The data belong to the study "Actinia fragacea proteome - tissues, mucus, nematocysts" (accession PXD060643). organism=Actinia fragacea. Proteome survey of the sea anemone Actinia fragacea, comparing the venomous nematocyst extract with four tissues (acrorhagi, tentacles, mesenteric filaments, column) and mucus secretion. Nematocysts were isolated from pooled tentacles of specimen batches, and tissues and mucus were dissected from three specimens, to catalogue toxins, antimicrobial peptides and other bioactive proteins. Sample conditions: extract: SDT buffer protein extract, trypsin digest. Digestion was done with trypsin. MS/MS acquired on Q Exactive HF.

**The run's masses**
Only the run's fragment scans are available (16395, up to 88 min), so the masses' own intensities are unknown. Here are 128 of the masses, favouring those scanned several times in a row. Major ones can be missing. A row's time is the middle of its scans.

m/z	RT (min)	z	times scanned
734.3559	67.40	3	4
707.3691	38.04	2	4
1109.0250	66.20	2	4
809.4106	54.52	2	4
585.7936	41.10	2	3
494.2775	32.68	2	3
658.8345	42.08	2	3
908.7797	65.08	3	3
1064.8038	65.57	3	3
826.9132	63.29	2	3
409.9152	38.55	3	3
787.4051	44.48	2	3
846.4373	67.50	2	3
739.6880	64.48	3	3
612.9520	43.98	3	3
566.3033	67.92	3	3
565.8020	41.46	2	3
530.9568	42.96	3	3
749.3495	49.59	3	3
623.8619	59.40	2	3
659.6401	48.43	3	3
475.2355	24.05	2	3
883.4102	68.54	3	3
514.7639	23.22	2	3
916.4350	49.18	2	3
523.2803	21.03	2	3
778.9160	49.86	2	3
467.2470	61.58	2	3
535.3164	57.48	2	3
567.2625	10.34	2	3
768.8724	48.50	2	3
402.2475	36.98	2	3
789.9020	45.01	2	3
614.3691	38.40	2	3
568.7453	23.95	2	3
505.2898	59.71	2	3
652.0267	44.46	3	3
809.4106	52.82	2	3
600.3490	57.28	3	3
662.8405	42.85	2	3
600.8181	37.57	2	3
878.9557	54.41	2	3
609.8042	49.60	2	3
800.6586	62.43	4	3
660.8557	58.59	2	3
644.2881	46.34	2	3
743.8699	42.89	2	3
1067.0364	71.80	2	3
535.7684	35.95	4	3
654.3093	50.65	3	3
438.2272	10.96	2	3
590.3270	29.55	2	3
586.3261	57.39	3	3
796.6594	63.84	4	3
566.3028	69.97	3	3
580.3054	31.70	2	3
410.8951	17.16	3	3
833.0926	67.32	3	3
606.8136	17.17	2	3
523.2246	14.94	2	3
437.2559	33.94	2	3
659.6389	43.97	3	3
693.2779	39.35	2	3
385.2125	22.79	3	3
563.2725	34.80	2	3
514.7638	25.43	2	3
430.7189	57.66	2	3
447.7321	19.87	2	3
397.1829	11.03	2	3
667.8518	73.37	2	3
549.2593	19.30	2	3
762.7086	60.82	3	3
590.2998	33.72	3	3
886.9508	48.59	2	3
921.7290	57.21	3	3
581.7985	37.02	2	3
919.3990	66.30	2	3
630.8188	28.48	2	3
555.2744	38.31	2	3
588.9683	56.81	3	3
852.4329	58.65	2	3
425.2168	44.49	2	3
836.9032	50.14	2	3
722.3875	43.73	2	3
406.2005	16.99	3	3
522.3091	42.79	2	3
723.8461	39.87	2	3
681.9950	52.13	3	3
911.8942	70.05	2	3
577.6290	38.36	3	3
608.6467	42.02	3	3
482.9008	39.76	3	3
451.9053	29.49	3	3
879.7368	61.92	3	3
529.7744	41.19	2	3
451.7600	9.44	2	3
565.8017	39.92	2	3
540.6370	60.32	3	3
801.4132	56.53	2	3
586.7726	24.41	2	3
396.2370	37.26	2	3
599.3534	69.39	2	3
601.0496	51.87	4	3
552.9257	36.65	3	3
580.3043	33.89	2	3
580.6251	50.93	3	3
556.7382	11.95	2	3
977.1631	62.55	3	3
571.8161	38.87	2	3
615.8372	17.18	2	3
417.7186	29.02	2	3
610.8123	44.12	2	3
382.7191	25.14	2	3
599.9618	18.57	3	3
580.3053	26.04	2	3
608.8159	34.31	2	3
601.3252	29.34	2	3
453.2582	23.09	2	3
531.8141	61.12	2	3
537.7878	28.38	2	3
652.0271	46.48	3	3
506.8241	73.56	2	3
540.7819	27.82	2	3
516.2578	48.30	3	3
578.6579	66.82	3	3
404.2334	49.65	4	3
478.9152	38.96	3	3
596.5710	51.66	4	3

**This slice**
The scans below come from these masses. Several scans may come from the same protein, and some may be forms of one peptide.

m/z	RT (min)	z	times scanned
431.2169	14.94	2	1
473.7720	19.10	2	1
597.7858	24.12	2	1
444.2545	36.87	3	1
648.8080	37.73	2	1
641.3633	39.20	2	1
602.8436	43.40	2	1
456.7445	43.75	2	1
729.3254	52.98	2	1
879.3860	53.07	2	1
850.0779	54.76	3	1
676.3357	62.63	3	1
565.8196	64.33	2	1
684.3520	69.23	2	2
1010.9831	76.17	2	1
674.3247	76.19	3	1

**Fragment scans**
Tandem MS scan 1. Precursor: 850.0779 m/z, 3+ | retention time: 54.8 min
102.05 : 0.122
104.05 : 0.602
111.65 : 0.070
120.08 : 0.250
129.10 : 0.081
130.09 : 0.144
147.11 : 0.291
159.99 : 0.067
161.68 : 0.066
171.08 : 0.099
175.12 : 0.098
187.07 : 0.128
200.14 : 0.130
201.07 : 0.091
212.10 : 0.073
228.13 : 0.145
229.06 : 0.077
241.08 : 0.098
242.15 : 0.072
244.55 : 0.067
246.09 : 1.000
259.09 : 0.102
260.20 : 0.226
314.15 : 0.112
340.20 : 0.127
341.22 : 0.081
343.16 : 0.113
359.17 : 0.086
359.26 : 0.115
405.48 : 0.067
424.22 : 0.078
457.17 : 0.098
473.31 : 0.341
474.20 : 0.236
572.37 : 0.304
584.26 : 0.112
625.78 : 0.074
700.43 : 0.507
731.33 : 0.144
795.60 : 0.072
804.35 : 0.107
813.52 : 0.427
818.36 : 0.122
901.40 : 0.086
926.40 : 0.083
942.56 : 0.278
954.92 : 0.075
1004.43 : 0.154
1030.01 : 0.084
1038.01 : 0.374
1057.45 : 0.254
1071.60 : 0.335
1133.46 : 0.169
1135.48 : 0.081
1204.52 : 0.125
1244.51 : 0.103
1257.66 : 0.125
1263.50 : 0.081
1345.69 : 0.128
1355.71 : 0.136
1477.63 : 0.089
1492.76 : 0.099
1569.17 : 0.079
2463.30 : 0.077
Ranking:
* MNIDPNKEDFSGEEEIQVNVIK, 0.99
Protein: Aminopeptidase (LOC116303099, A0A6P8IPN2, Actinia tenebrosa)
Identified fragments: 147.11 y1, 260.20 y2, 359.26 y3, 473.31 y4, 572.37 y5, 700.43 y6, 813.52 y7, 942.56 y8, 1071.60 y9, 1257.66 y11, 1038.01 y18^2+, 246.09 b2, 359.17 b3, 474.20 b4, 1057.45 b9, 1204.52 b10, 1477.63 b13, 129.10 y1-H2O, 130.09 y1-NH3, 229.06 b2-NH3, 457.17 b4-NH3, 187.07 GE internal, 200.14 NI-CO internal, 212.10 PN internal, 228.13 NI internal, 241.08 EE-H2O internal, 242.15 IQ internal, 259.09 EE internal, 340.20 PNK internal, 341.22 IQV internal, 343.16 NID internal, 731.33 PNKEDF internal, 102.05 imm(E), 104.05 imm(M), 120.08 imm(F)

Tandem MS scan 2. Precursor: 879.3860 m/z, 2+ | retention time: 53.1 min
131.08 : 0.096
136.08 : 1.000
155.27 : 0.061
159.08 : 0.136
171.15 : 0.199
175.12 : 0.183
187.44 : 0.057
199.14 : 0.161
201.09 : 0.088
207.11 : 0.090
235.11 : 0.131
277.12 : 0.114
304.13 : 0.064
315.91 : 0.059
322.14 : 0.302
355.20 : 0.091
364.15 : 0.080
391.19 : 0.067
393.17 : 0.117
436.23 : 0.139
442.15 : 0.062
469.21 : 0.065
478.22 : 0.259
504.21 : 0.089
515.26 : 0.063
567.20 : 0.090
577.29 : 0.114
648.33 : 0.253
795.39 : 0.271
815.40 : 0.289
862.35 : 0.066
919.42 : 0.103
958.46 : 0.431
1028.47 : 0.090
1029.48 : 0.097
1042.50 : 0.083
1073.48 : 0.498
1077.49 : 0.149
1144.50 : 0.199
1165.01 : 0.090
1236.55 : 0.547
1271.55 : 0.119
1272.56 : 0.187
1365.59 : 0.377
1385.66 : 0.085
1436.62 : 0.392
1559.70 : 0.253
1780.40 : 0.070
Ranking:
* SAYAEYDYFAVSSER, 0.99
Protein: Fibrinogen C domain-containing protein 1-like (LOC116300731, A0A6P8IFQ5, Actinia tenebrosa)
Identified fragments: 175.12 y1, 391.19 y3, 478.22 y4, 577.29 y5, 648.33 y6, 795.39 y7, 958.46 y8, 1073.48 y9, 1236.55 y10, 1365.59 y11, 1436.62 y12, 159.08 b2, 322.14 b3, 393.17 b4, 304.13 b3-H2O, 504.21 b5-H2O, 131.08 a2, 201.09 AE internal, 207.11 AY-CO internal, 235.11 AY internal, 364.15 YAE internal, 442.15 YDY internal, 136.08 imm(Y)

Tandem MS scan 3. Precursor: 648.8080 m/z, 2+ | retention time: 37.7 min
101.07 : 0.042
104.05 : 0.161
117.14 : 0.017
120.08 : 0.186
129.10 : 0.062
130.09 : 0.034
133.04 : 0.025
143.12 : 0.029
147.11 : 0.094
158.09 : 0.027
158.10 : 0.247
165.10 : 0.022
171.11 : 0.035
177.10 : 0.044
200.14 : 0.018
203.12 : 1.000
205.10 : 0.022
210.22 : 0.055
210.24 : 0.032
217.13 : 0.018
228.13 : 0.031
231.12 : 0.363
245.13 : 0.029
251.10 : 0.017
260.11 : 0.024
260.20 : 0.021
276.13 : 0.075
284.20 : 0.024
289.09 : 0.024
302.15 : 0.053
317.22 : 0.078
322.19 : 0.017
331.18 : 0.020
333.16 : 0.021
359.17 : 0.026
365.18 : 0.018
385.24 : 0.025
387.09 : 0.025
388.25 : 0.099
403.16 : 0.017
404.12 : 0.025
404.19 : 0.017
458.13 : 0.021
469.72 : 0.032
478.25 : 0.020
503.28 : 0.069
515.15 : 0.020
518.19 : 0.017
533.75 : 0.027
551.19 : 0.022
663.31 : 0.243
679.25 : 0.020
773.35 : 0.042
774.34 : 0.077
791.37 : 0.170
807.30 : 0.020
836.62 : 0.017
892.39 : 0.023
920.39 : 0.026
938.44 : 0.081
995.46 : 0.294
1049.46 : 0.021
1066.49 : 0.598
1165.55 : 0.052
Ranking:
* MVAGFQC[+57.0215]DAGLK, 0.99
Protein: Aminopeptidase (LOC116303099, A0A6P8IPN2, Actinia tenebrosa)
Identified fragments: 147.11 y1, 260.20 y2, 317.22 y3, 388.25 y4, 503.28 y5, 663.31 y6, 791.37 y7, 938.44 y8, 469.72 y8^2+, 995.46 y9, 1066.49 y10, 533.75 y10^2+, 1165.55 y11, 231.12 b2, 302.15 b3, 359.17 b4, 129.10 y1-H2O, 130.09 y1-NH3, 773.35 y7-H2O, 774.34 y7-NH3, 1049.46 y10-NH3, 203.12 a2, 331.18 a4, 143.12 VA-CO internal, 171.11 VA internal, 177.10 GF-CO internal, 205.10 GF internal, 228.13 VAG internal, 276.13 FQ internal, 289.09 QC[+57.0215] internal, 404.12 QC[+57.0215]D internal, 404.19 AGFQ internal, 551.19 FQC[+57.0215]D internal, 101.07 imm(Q), 104.05 imm(M), 120.08 imm(F), 133.04 imm(C(cam))

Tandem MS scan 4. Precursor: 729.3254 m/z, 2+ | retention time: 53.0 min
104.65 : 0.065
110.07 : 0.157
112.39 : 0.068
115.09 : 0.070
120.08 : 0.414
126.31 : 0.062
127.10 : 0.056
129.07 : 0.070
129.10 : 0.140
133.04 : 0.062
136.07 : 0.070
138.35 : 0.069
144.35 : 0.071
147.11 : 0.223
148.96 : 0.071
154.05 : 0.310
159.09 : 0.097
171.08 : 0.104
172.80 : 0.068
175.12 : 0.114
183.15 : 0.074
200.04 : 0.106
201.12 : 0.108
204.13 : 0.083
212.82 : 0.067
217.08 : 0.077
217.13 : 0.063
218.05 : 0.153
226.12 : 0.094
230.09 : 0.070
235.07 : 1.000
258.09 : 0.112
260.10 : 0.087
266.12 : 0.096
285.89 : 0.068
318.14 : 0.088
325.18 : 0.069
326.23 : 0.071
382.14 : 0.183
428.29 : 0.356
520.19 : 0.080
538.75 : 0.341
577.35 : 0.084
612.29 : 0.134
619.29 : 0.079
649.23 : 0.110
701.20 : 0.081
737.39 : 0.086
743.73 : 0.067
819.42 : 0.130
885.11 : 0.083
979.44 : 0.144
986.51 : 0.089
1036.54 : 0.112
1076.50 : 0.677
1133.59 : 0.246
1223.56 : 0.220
Ranking:
* SM[+15.9949]FPC[+57.0215]FDEPALK, 0.99
Protein: Aminopeptidase (LOC116303099, A0A6P8IPN2, Actinia tenebrosa)
Identified fragments: 147.11 y1, 428.29 y4, 819.42 y7, 979.44 y8, 1076.50 y9, 538.75 y9^2+, 1223.56 y10, 612.29 y10^2+, 235.07 b2, 382.14 b3, 129.10 y1-H2O, 171.08 b2-CH4SO, 318.14 b3-CH4SO, 230.09 PC[+57.0215]-CO internal, 258.09 PC[+57.0215] internal, 520.19 PC[+57.0215]FD internal, 649.23 PC[+57.0215]FDE internal, 120.08 imm(F), 133.04 imm(C(cam))

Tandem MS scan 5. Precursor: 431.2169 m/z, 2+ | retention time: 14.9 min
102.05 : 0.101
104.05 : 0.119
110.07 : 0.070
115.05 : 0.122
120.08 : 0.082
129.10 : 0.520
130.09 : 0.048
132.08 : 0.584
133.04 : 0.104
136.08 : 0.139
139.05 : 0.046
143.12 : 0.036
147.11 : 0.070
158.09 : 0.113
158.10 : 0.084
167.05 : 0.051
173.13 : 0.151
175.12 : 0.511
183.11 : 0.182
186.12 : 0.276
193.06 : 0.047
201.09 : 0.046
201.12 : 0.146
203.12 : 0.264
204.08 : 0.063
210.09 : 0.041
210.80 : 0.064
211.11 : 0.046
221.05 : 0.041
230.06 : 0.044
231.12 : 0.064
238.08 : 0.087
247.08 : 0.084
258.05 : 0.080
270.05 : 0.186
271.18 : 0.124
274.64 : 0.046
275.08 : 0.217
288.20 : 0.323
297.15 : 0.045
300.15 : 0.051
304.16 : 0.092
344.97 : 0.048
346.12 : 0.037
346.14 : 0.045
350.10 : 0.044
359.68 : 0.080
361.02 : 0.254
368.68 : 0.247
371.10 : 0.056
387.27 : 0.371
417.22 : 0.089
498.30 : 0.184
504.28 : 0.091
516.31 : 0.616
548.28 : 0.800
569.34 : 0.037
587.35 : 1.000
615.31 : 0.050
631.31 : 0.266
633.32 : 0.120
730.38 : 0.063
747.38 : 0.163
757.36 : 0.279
Ranking:
* NC[+57.0215]AEVLR, 0.99
Protein: Fibrinogen C domain-containing protein 1-like (LOC116300731, A0A6P8IFQ5, Actinia tenebrosa)
Identified fragments: 175.12 y1, 288.20 y2, 387.27 y3, 516.31 y4, 587.35 y5, 747.38 y6, 275.08 b2, 346.12 b3, 158.09 y1-NH3, 271.18 y2-NH3, 498.30 y4-H2O, 569.34 y5-H2O, 258.05 b2-NH3, 247.08 a2, 300.15 AEV internal, 102.05 imm(E), 133.04 imm(C(cam))

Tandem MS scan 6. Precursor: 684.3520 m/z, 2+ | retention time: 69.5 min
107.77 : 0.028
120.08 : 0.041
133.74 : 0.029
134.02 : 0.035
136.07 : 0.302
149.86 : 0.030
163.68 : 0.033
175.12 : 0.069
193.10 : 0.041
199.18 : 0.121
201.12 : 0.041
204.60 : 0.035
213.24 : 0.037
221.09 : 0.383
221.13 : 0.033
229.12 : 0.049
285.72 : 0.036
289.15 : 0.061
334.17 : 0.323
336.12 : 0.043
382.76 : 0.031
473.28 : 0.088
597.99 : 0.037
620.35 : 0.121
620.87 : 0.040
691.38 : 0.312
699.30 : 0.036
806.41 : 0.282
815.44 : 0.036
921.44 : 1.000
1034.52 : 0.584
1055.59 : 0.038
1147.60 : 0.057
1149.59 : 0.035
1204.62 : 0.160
Ranking:
* YGLIDDAFNLAR, 0.99
Protein: Aminopeptidase (LOC116303099, A0A6P8IPN2, Actinia tenebrosa)
Identified fragments: 175.12 y1, 473.28 y4, 620.35 y5, 691.38 y6, 806.41 y7, 921.44 y8, 1034.52 y9, 1147.60 y10, 1204.62 y11, 221.09 b2, 334.17 b3, 193.10 a2, 201.12 ID-CO internal, 229.12 ID internal, 120.08 imm(F), 136.07 imm(Y)

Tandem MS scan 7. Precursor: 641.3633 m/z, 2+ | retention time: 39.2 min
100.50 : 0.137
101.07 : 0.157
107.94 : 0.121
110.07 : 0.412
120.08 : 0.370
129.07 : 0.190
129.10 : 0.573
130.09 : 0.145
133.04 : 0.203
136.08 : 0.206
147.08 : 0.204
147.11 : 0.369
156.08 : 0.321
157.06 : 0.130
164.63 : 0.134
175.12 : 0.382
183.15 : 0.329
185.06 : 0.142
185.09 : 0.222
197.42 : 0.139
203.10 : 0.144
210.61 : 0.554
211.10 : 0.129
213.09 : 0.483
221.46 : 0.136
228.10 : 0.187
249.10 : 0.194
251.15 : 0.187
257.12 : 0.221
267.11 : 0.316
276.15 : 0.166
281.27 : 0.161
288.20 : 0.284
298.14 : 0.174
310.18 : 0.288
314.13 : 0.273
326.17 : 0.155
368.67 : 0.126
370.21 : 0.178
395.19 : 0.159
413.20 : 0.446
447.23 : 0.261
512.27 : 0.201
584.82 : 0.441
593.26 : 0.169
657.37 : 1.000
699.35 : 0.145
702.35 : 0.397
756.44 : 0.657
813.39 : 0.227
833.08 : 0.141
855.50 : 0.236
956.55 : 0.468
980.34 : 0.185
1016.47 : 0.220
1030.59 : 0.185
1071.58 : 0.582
Ranking:
* LPDTVVPLHYK, 0.99
Protein: Aminopeptidase (LOC116303099, A0A6P8IPN2, Actinia tenebrosa)
Identified fragments: 147.11 y1, 310.18 y2, 447.23 y3, 657.37 y5, 756.44 y6, 855.50 y7, 956.55 y8, 1071.58 y9, 584.82 y10^2+, 326.17 b3, 129.10 y1-H2O, 130.09 y1-NH3, 370.21 y6-NH3^2+, 183.15 a2, 314.13 PDT internal, 413.20 PDTV internal, 512.27 PDTVV internal, 110.07 imm(H), 136.08 imm(Y)

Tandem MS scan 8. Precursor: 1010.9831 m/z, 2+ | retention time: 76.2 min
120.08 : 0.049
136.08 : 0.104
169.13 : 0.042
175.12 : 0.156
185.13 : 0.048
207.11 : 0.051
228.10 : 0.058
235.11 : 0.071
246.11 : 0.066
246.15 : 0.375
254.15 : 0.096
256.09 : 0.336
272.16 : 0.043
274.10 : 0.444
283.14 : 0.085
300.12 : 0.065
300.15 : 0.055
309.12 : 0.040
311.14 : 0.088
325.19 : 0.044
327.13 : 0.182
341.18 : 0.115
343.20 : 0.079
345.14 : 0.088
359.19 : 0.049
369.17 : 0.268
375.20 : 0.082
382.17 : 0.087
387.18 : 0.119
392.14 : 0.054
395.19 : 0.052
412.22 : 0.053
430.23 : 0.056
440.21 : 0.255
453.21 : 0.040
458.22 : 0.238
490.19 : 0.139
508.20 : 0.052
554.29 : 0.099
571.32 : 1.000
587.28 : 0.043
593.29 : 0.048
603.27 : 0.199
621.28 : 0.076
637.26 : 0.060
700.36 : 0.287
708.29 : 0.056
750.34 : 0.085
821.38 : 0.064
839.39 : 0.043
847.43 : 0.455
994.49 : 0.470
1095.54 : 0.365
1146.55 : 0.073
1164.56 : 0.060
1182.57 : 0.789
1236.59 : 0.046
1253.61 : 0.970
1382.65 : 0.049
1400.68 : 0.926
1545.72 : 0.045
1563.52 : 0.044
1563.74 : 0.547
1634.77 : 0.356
Ranking:
* DGTIAYFASTFFEPVEAR, 0.99
Protein: Aminopeptidase (LOC116303099, A0A6P8IPN2, Actinia tenebrosa)
Identified fragments: 175.12 y1, 246.15 y2, 375.20 y3, 571.32 y5, 700.36 y6, 847.43 y7, 994.49 y8, 1095.54 y9, 1182.57 y10, 1253.61 y11, 1400.68 y12, 1563.74 y13, 1634.77 y14, 274.10 b3, 387.18 b4, 458.22 b5, 621.28 b6, 839.39 b8, 554.29 y5-NH3, 1164.56 y10-H2O, 1236.59 y11-NH3, 1382.65 y12-H2O, 1545.72 y13-H2O, 256.09 b3-H2O, 369.17 b4-H2O, 440.21 b5-H2O, 603.27 b6-H2O, 750.34 b7-H2O, 821.38 b8-H2O, 246.11 a3, 359.19 a4, 430.23 a5, 593.29 a6, 185.13 IA internal, 207.11 AY-CO internal, 235.11 AY internal, 254.15 GTI-H2O internal, 272.16 GTI internal, 283.14 YF-CO internal, 300.15 VEA internal, 311.14 YF internal, 343.20 GTIA internal, 382.17 AYF internal, 453.21 AYFA internal, 120.08 imm(F), 136.08 imm(Y)

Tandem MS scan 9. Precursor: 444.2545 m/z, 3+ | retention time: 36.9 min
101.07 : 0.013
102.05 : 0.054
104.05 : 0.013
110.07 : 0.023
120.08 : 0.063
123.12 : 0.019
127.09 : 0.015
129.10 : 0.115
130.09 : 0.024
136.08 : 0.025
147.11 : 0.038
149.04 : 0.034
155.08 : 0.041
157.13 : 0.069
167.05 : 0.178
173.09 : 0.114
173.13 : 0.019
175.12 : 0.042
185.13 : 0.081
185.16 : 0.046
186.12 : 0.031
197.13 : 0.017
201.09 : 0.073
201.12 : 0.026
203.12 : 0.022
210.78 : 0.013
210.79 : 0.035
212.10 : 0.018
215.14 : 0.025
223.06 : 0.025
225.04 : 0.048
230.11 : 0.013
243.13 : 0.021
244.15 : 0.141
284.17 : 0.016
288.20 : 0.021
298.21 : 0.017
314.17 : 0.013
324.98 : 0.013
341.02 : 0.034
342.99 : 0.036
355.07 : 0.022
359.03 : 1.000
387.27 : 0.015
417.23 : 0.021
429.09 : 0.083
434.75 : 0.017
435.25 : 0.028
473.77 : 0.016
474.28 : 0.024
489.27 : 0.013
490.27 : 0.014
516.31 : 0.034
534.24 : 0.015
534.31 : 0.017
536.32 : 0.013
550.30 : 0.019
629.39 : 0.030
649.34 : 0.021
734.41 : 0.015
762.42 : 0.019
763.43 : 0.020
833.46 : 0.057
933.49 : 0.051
Ranking:
* AELALALDHLHK, 0.90
Protein: Ribosomal protein S6 kinase (LOC116305820, A0A6P8IWA5, Actinia tenebrosa)
Identified fragments: 147.11 y1, 284.17 y2, 534.31 y4, 649.34 y5, 762.42 y6, 833.46 y7, 417.23 y7^2+, 473.77 y8^2+, 201.09 b2, 314.17 b3, 129.10 y1-H2O, 130.09 y1-NH3, 173.09 a2, 102.05 imm(E), 110.07 imm(H)

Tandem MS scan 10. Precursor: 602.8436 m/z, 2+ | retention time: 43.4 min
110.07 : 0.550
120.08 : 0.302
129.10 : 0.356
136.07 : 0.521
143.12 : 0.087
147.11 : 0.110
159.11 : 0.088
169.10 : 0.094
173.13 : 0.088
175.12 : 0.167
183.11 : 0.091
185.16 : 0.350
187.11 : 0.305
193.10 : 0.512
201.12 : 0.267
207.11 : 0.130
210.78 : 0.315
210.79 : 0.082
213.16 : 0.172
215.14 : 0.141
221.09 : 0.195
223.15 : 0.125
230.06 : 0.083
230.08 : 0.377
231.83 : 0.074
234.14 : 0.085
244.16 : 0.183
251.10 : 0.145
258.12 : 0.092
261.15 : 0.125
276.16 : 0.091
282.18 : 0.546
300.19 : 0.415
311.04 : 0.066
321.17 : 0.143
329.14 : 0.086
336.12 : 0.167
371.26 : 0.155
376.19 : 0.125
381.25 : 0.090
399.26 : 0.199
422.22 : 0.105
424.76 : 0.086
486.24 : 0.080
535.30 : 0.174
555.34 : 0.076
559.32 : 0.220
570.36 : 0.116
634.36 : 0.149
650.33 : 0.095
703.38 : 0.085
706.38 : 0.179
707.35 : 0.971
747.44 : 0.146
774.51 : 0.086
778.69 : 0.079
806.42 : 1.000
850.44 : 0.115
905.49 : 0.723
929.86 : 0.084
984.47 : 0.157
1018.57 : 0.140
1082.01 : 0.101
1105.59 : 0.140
Ranking:
* VSIVVGDLTSSK, 0.99
Protein: Aminopeptidase (LOC116303099, A0A6P8IPN2, Actinia tenebrosa)
Identified fragments: 147.11 y1, 234.14 y2, 321.17 y3, 422.22 y4, 535.30 y5, 650.33 y6, 707.35 y7, 806.42 y8, 905.49 y9, 1018.57 y10, 187.11 b2, 300.19 b3, 399.26 b4, 555.34 b6, 129.10 y1-H2O, 169.10 b2-H2O, 282.18 b3-H2O, 381.25 b4-H2O, 159.11 a2, 371.26 a4, 173.13 SI-CO internal, 183.11 SI-H2O internal, 185.16 IV-CO internal, 201.12 SI internal, 213.16 IV internal, 215.14 LT internal

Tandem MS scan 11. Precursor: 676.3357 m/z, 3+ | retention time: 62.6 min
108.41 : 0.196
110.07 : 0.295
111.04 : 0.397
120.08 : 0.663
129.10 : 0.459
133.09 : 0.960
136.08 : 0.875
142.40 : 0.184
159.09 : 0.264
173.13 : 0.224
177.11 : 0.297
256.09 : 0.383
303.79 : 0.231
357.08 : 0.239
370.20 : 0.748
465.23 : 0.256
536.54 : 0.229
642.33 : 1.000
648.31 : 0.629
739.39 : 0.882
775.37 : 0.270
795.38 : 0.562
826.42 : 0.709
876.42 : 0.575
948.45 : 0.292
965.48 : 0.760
Ranking:
* YDFLHVTPPMSPPPC[+57.0215]LR, 0.90
Protein: Sulfide:quinone oxidoreductase, mitochondrial (LOC116300013, A0A6P8IDV2, Actinia tenebrosa)
Identified fragments: 642.33 y5, 739.39 y6, 370.20 y6^2+, 826.42 y7, 775.37 b6, 876.42 b7, 110.07 imm(H), 120.08 imm(F), 136.08 imm(Y)

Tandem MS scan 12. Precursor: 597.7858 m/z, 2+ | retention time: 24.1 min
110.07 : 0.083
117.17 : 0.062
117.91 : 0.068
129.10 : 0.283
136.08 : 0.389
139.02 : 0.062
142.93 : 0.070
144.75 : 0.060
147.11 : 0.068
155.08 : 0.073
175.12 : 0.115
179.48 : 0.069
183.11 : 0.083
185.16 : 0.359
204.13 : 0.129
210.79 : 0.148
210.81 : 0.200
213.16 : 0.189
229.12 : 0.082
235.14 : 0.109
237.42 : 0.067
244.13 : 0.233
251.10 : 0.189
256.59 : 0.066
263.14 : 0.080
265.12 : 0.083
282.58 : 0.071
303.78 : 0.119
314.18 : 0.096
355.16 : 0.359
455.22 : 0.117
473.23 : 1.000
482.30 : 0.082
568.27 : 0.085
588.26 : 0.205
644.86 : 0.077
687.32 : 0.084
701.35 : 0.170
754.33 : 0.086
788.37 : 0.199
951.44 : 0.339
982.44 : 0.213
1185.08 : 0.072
Ranking:
* SGVYTVDPGDGK, 0.99
Protein: Fibrinogen C domain-containing protein 1-like (LOC116300731, A0A6P8IFQ5, Actinia tenebrosa)
Identified fragments: 147.11 y1, 204.13 y2, 473.23 y5, 588.26 y6, 687.32 y7, 788.37 y8, 951.44 y9, 244.13 b3, 129.10 y1-H2O, 455.22 y5-H2O, 155.08 PG internal, 235.14 VY-CO internal, 263.14 VY internal, 265.12 YT internal, 136.08 imm(Y)

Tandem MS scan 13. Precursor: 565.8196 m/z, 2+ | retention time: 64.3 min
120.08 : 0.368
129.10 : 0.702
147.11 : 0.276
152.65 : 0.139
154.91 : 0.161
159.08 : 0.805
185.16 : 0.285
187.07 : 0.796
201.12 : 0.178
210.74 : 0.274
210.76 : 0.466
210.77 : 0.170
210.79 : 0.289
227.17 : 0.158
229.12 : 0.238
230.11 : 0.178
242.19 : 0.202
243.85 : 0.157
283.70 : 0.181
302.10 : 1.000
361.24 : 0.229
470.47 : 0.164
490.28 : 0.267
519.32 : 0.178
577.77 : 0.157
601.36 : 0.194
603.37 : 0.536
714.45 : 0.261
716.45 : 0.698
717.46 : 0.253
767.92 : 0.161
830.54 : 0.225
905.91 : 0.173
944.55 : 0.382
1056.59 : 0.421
Ranking:
* DADLLLETLK, 0.99
Protein: NADH dehydrogenase [ubiquinone] flavoprotein 2, mitochondrial-like (LOC116296620, A0A6P8HZ06, Actinia tenebrosa)
Identified fragments: 147.11 y1, 361.24 y3, 490.28 y4, 603.37 y5, 716.45 y6, 944.55 y8, 187.07 b2, 302.10 b3, 129.10 y1-H2O, 242.19 y2-H2O, 159.08 a2, 201.12 DL-CO internal, 227.17 LL internal, 229.12 DL internal

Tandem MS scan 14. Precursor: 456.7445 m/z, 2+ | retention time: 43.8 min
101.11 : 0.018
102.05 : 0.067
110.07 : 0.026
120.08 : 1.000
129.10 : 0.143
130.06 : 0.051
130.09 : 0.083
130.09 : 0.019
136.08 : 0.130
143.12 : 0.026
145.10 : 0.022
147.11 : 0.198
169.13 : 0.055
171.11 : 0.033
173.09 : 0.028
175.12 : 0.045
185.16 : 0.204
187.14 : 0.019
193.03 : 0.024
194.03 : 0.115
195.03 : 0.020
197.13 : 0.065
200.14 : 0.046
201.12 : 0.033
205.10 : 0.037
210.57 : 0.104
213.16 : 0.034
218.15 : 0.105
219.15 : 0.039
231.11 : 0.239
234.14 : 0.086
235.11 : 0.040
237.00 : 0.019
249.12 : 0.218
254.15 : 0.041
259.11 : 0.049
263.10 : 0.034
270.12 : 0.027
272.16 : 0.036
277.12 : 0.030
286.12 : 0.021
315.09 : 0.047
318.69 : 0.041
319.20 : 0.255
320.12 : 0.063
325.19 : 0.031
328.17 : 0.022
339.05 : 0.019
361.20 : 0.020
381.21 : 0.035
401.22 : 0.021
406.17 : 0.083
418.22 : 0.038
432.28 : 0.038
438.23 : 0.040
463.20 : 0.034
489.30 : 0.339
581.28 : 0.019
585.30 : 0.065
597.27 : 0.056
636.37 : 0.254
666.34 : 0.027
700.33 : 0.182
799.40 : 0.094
Ranking:
* IVDFGFSK, 0.99
Protein: Ribosomal protein S6 kinase (LOC116305820, A0A6P8IWA5, Actinia tenebrosa)
Identified fragments: 147.11 y1, 234.14 y2, 381.21 y3, 438.23 y4, 585.30 y5, 700.33 y6, 799.40 y7, 213.16 b2, 129.10 y1-H2O, 130.09 y1-NH3, 185.16 a2, 320.12 DFG internal, 101.11 imm(K), 120.08 imm(F)

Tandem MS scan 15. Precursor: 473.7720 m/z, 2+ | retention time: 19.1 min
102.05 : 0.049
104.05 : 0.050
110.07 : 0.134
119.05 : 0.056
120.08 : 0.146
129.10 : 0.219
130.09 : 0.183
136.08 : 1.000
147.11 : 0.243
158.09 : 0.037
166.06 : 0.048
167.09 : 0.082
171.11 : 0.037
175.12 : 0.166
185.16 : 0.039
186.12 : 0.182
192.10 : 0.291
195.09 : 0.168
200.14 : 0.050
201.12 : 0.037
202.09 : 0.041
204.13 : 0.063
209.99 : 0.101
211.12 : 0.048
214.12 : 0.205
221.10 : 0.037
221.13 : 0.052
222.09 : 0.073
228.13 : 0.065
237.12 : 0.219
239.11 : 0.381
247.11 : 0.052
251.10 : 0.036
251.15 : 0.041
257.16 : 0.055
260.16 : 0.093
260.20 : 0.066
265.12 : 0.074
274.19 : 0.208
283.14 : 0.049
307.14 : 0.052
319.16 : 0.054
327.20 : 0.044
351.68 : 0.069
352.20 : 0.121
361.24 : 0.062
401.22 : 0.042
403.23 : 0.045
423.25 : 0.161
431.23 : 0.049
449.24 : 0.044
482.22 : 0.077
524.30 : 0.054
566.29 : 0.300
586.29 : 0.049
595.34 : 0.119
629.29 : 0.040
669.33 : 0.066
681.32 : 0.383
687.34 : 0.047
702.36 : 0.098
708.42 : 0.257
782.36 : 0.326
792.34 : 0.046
Ranking:
* THLAYTLK, 0.99
Protein: G8 domain-containing protein DDB_G0286311-like (LOC116307771, A0A6P8J1Z2, Actinia tenebrosa)
Identified fragments: 147.11 y1, 260.20 y2, 361.24 y3, 524.30 y4, 595.34 y5, 708.42 y6, 423.25 y7^2+, 239.11 b2, 352.20 b3, 586.29 b5, 687.34 b6, 129.10 y1-H2O, 130.09 y1-NH3, 221.10 b2-H2O, 669.33 b6-H2O, 211.12 a2, 449.24 LAYT internal, 110.07 imm(H), 136.08 imm(Y)
Another precursor seems to contribute: YTDYEVR, 2+, precursor 473.22. Ions: 175.12 y1, 265.12 b2, 274.19 y2, 403.23 y3, 566.29 y4, 681.32 y5, 782.36 y6

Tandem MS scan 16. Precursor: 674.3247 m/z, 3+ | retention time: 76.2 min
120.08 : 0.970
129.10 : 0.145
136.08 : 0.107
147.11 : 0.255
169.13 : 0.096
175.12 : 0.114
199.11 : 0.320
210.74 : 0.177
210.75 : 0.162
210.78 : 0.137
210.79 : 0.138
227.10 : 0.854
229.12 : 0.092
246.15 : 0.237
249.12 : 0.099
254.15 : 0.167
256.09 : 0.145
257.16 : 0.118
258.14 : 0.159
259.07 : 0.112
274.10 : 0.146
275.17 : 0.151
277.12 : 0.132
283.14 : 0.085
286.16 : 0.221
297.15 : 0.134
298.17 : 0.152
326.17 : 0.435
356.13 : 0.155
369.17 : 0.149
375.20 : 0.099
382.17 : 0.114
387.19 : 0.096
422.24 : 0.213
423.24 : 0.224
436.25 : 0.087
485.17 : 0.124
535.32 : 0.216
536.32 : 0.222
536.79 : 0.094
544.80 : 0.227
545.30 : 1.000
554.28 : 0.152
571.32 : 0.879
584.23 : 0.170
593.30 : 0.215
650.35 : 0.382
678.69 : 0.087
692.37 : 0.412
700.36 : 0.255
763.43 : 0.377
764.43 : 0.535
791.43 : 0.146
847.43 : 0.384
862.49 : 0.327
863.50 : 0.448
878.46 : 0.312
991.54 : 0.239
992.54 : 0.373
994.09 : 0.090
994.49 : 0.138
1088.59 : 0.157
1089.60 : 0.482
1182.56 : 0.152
Same neutral mass as scan 8, at another charge and at about the same time. Shared peaks include scan 8's y1, y2, y3, y5, y6, y7, y8 and y10.
Ranking:
* DGTIAYFASTFFEPVEAR, 0.99
Protein: Aminopeptidase (LOC116303099, A0A6P8IPN2, Actinia tenebrosa)
Identified fragments: 175.12 y1, 246.15 y2, 375.20 y3, 571.32 y5, 286.16 y5^2+, 700.36 y6, 847.43 y7, 994.49 y8, 1182.56 y10, 274.10 b3, 387.19 b4, 554.28 y5-NH3, 256.09 b3-H2O, 369.17 b4-H2O, 326.17 EPV internal, 382.17 AYF internal, 120.08 imm(F), 136.08 imm(Y)

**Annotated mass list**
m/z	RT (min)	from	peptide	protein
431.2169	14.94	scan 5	NC[+57.0215]AEVLR	Fibrinogen C domain-containing protein 1-like (A0A6P8IFQ5)
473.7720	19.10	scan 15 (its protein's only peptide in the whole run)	THLAYTLK	G8 domain-containing protein DDB_G0286311-like (A0A6P8J1Z2) (rests on one peptide)
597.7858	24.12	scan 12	SGVYTVDPGDGK	Fibrinogen C domain-containing protein 1-like (A0A6P8IFQ5)
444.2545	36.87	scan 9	AELALALDHLHK	Ribosomal protein S6 kinase (A0A6P8IWA5)
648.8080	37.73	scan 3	MVAGFQC[+57.0215]DAGLK	Aminopeptidase (A0A6P8IPN2)
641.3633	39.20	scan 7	LPDTVVPLHYK	Aminopeptidase (A0A6P8IPN2)
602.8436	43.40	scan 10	VSIVVGDLTSSK	Aminopeptidase (A0A6P8IPN2)
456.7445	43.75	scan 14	IVDFGFSK	Ribosomal protein S6 kinase (A0A6P8IWA5)
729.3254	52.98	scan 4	SM[+15.9949]FPC[+57.0215]FDEPALK	Aminopeptidase (A0A6P8IPN2)
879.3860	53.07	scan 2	SAYAEYDYFAVSSER	Fibrinogen C domain-containing protein 1-like (A0A6P8IFQ5)
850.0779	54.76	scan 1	MNIDPNKEDFSGEEEIQVNVIK	Aminopeptidase (A0A6P8IPN2)
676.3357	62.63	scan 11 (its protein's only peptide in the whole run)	YDFLHVTPPMSPPPC[+57.0215]LR	Sulfide:quinone oxidoreductase, mitochondrial (A0A6P8IDV2) (rests on one peptide)
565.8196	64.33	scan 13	DADLLLETLK	NADH dehydrogenase [ubiquinone] flavoprotein 2, mitochondrial-like (A0A6P8HZ06)
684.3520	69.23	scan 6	YGLIDDAFNLAR	Aminopeptidase (A0A6P8IPN2)
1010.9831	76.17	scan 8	DGTIAYFASTFFEPVEAR	Aminopeptidase (A0A6P8IPN2)
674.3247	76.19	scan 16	DGTIAYFASTFFEPVEAR	Aminopeptidase (A0A6P8IPN2)

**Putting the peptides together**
- Scans 1, 3, 4, 6, 7, 8, 10 and 16: 7 peptides of Aminopeptidase (LOC116303099, A0A6P8IPN2, Actinia tenebrosa). These scans cover residues 104-114, 117-138, 215-244, 290-301, 666-677 and 757-768 of its 778 residues.
- Scans 2, 5 and 12: 3 peptides of Fibrinogen C domain-containing protein 1-like (LOC116300731, A0A6P8IFQ5, Actinia tenebrosa). These scans cover residues 74-80, 86-97 and 173-187 of its 279 residues.
- Scans 9 and 14: 2 peptides of Ribosomal protein S6 kinase (LOC116305820, A0A6P8IWA5, Actinia tenebrosa). These scans cover residues 167-178 and 557-564 of its 737 residues.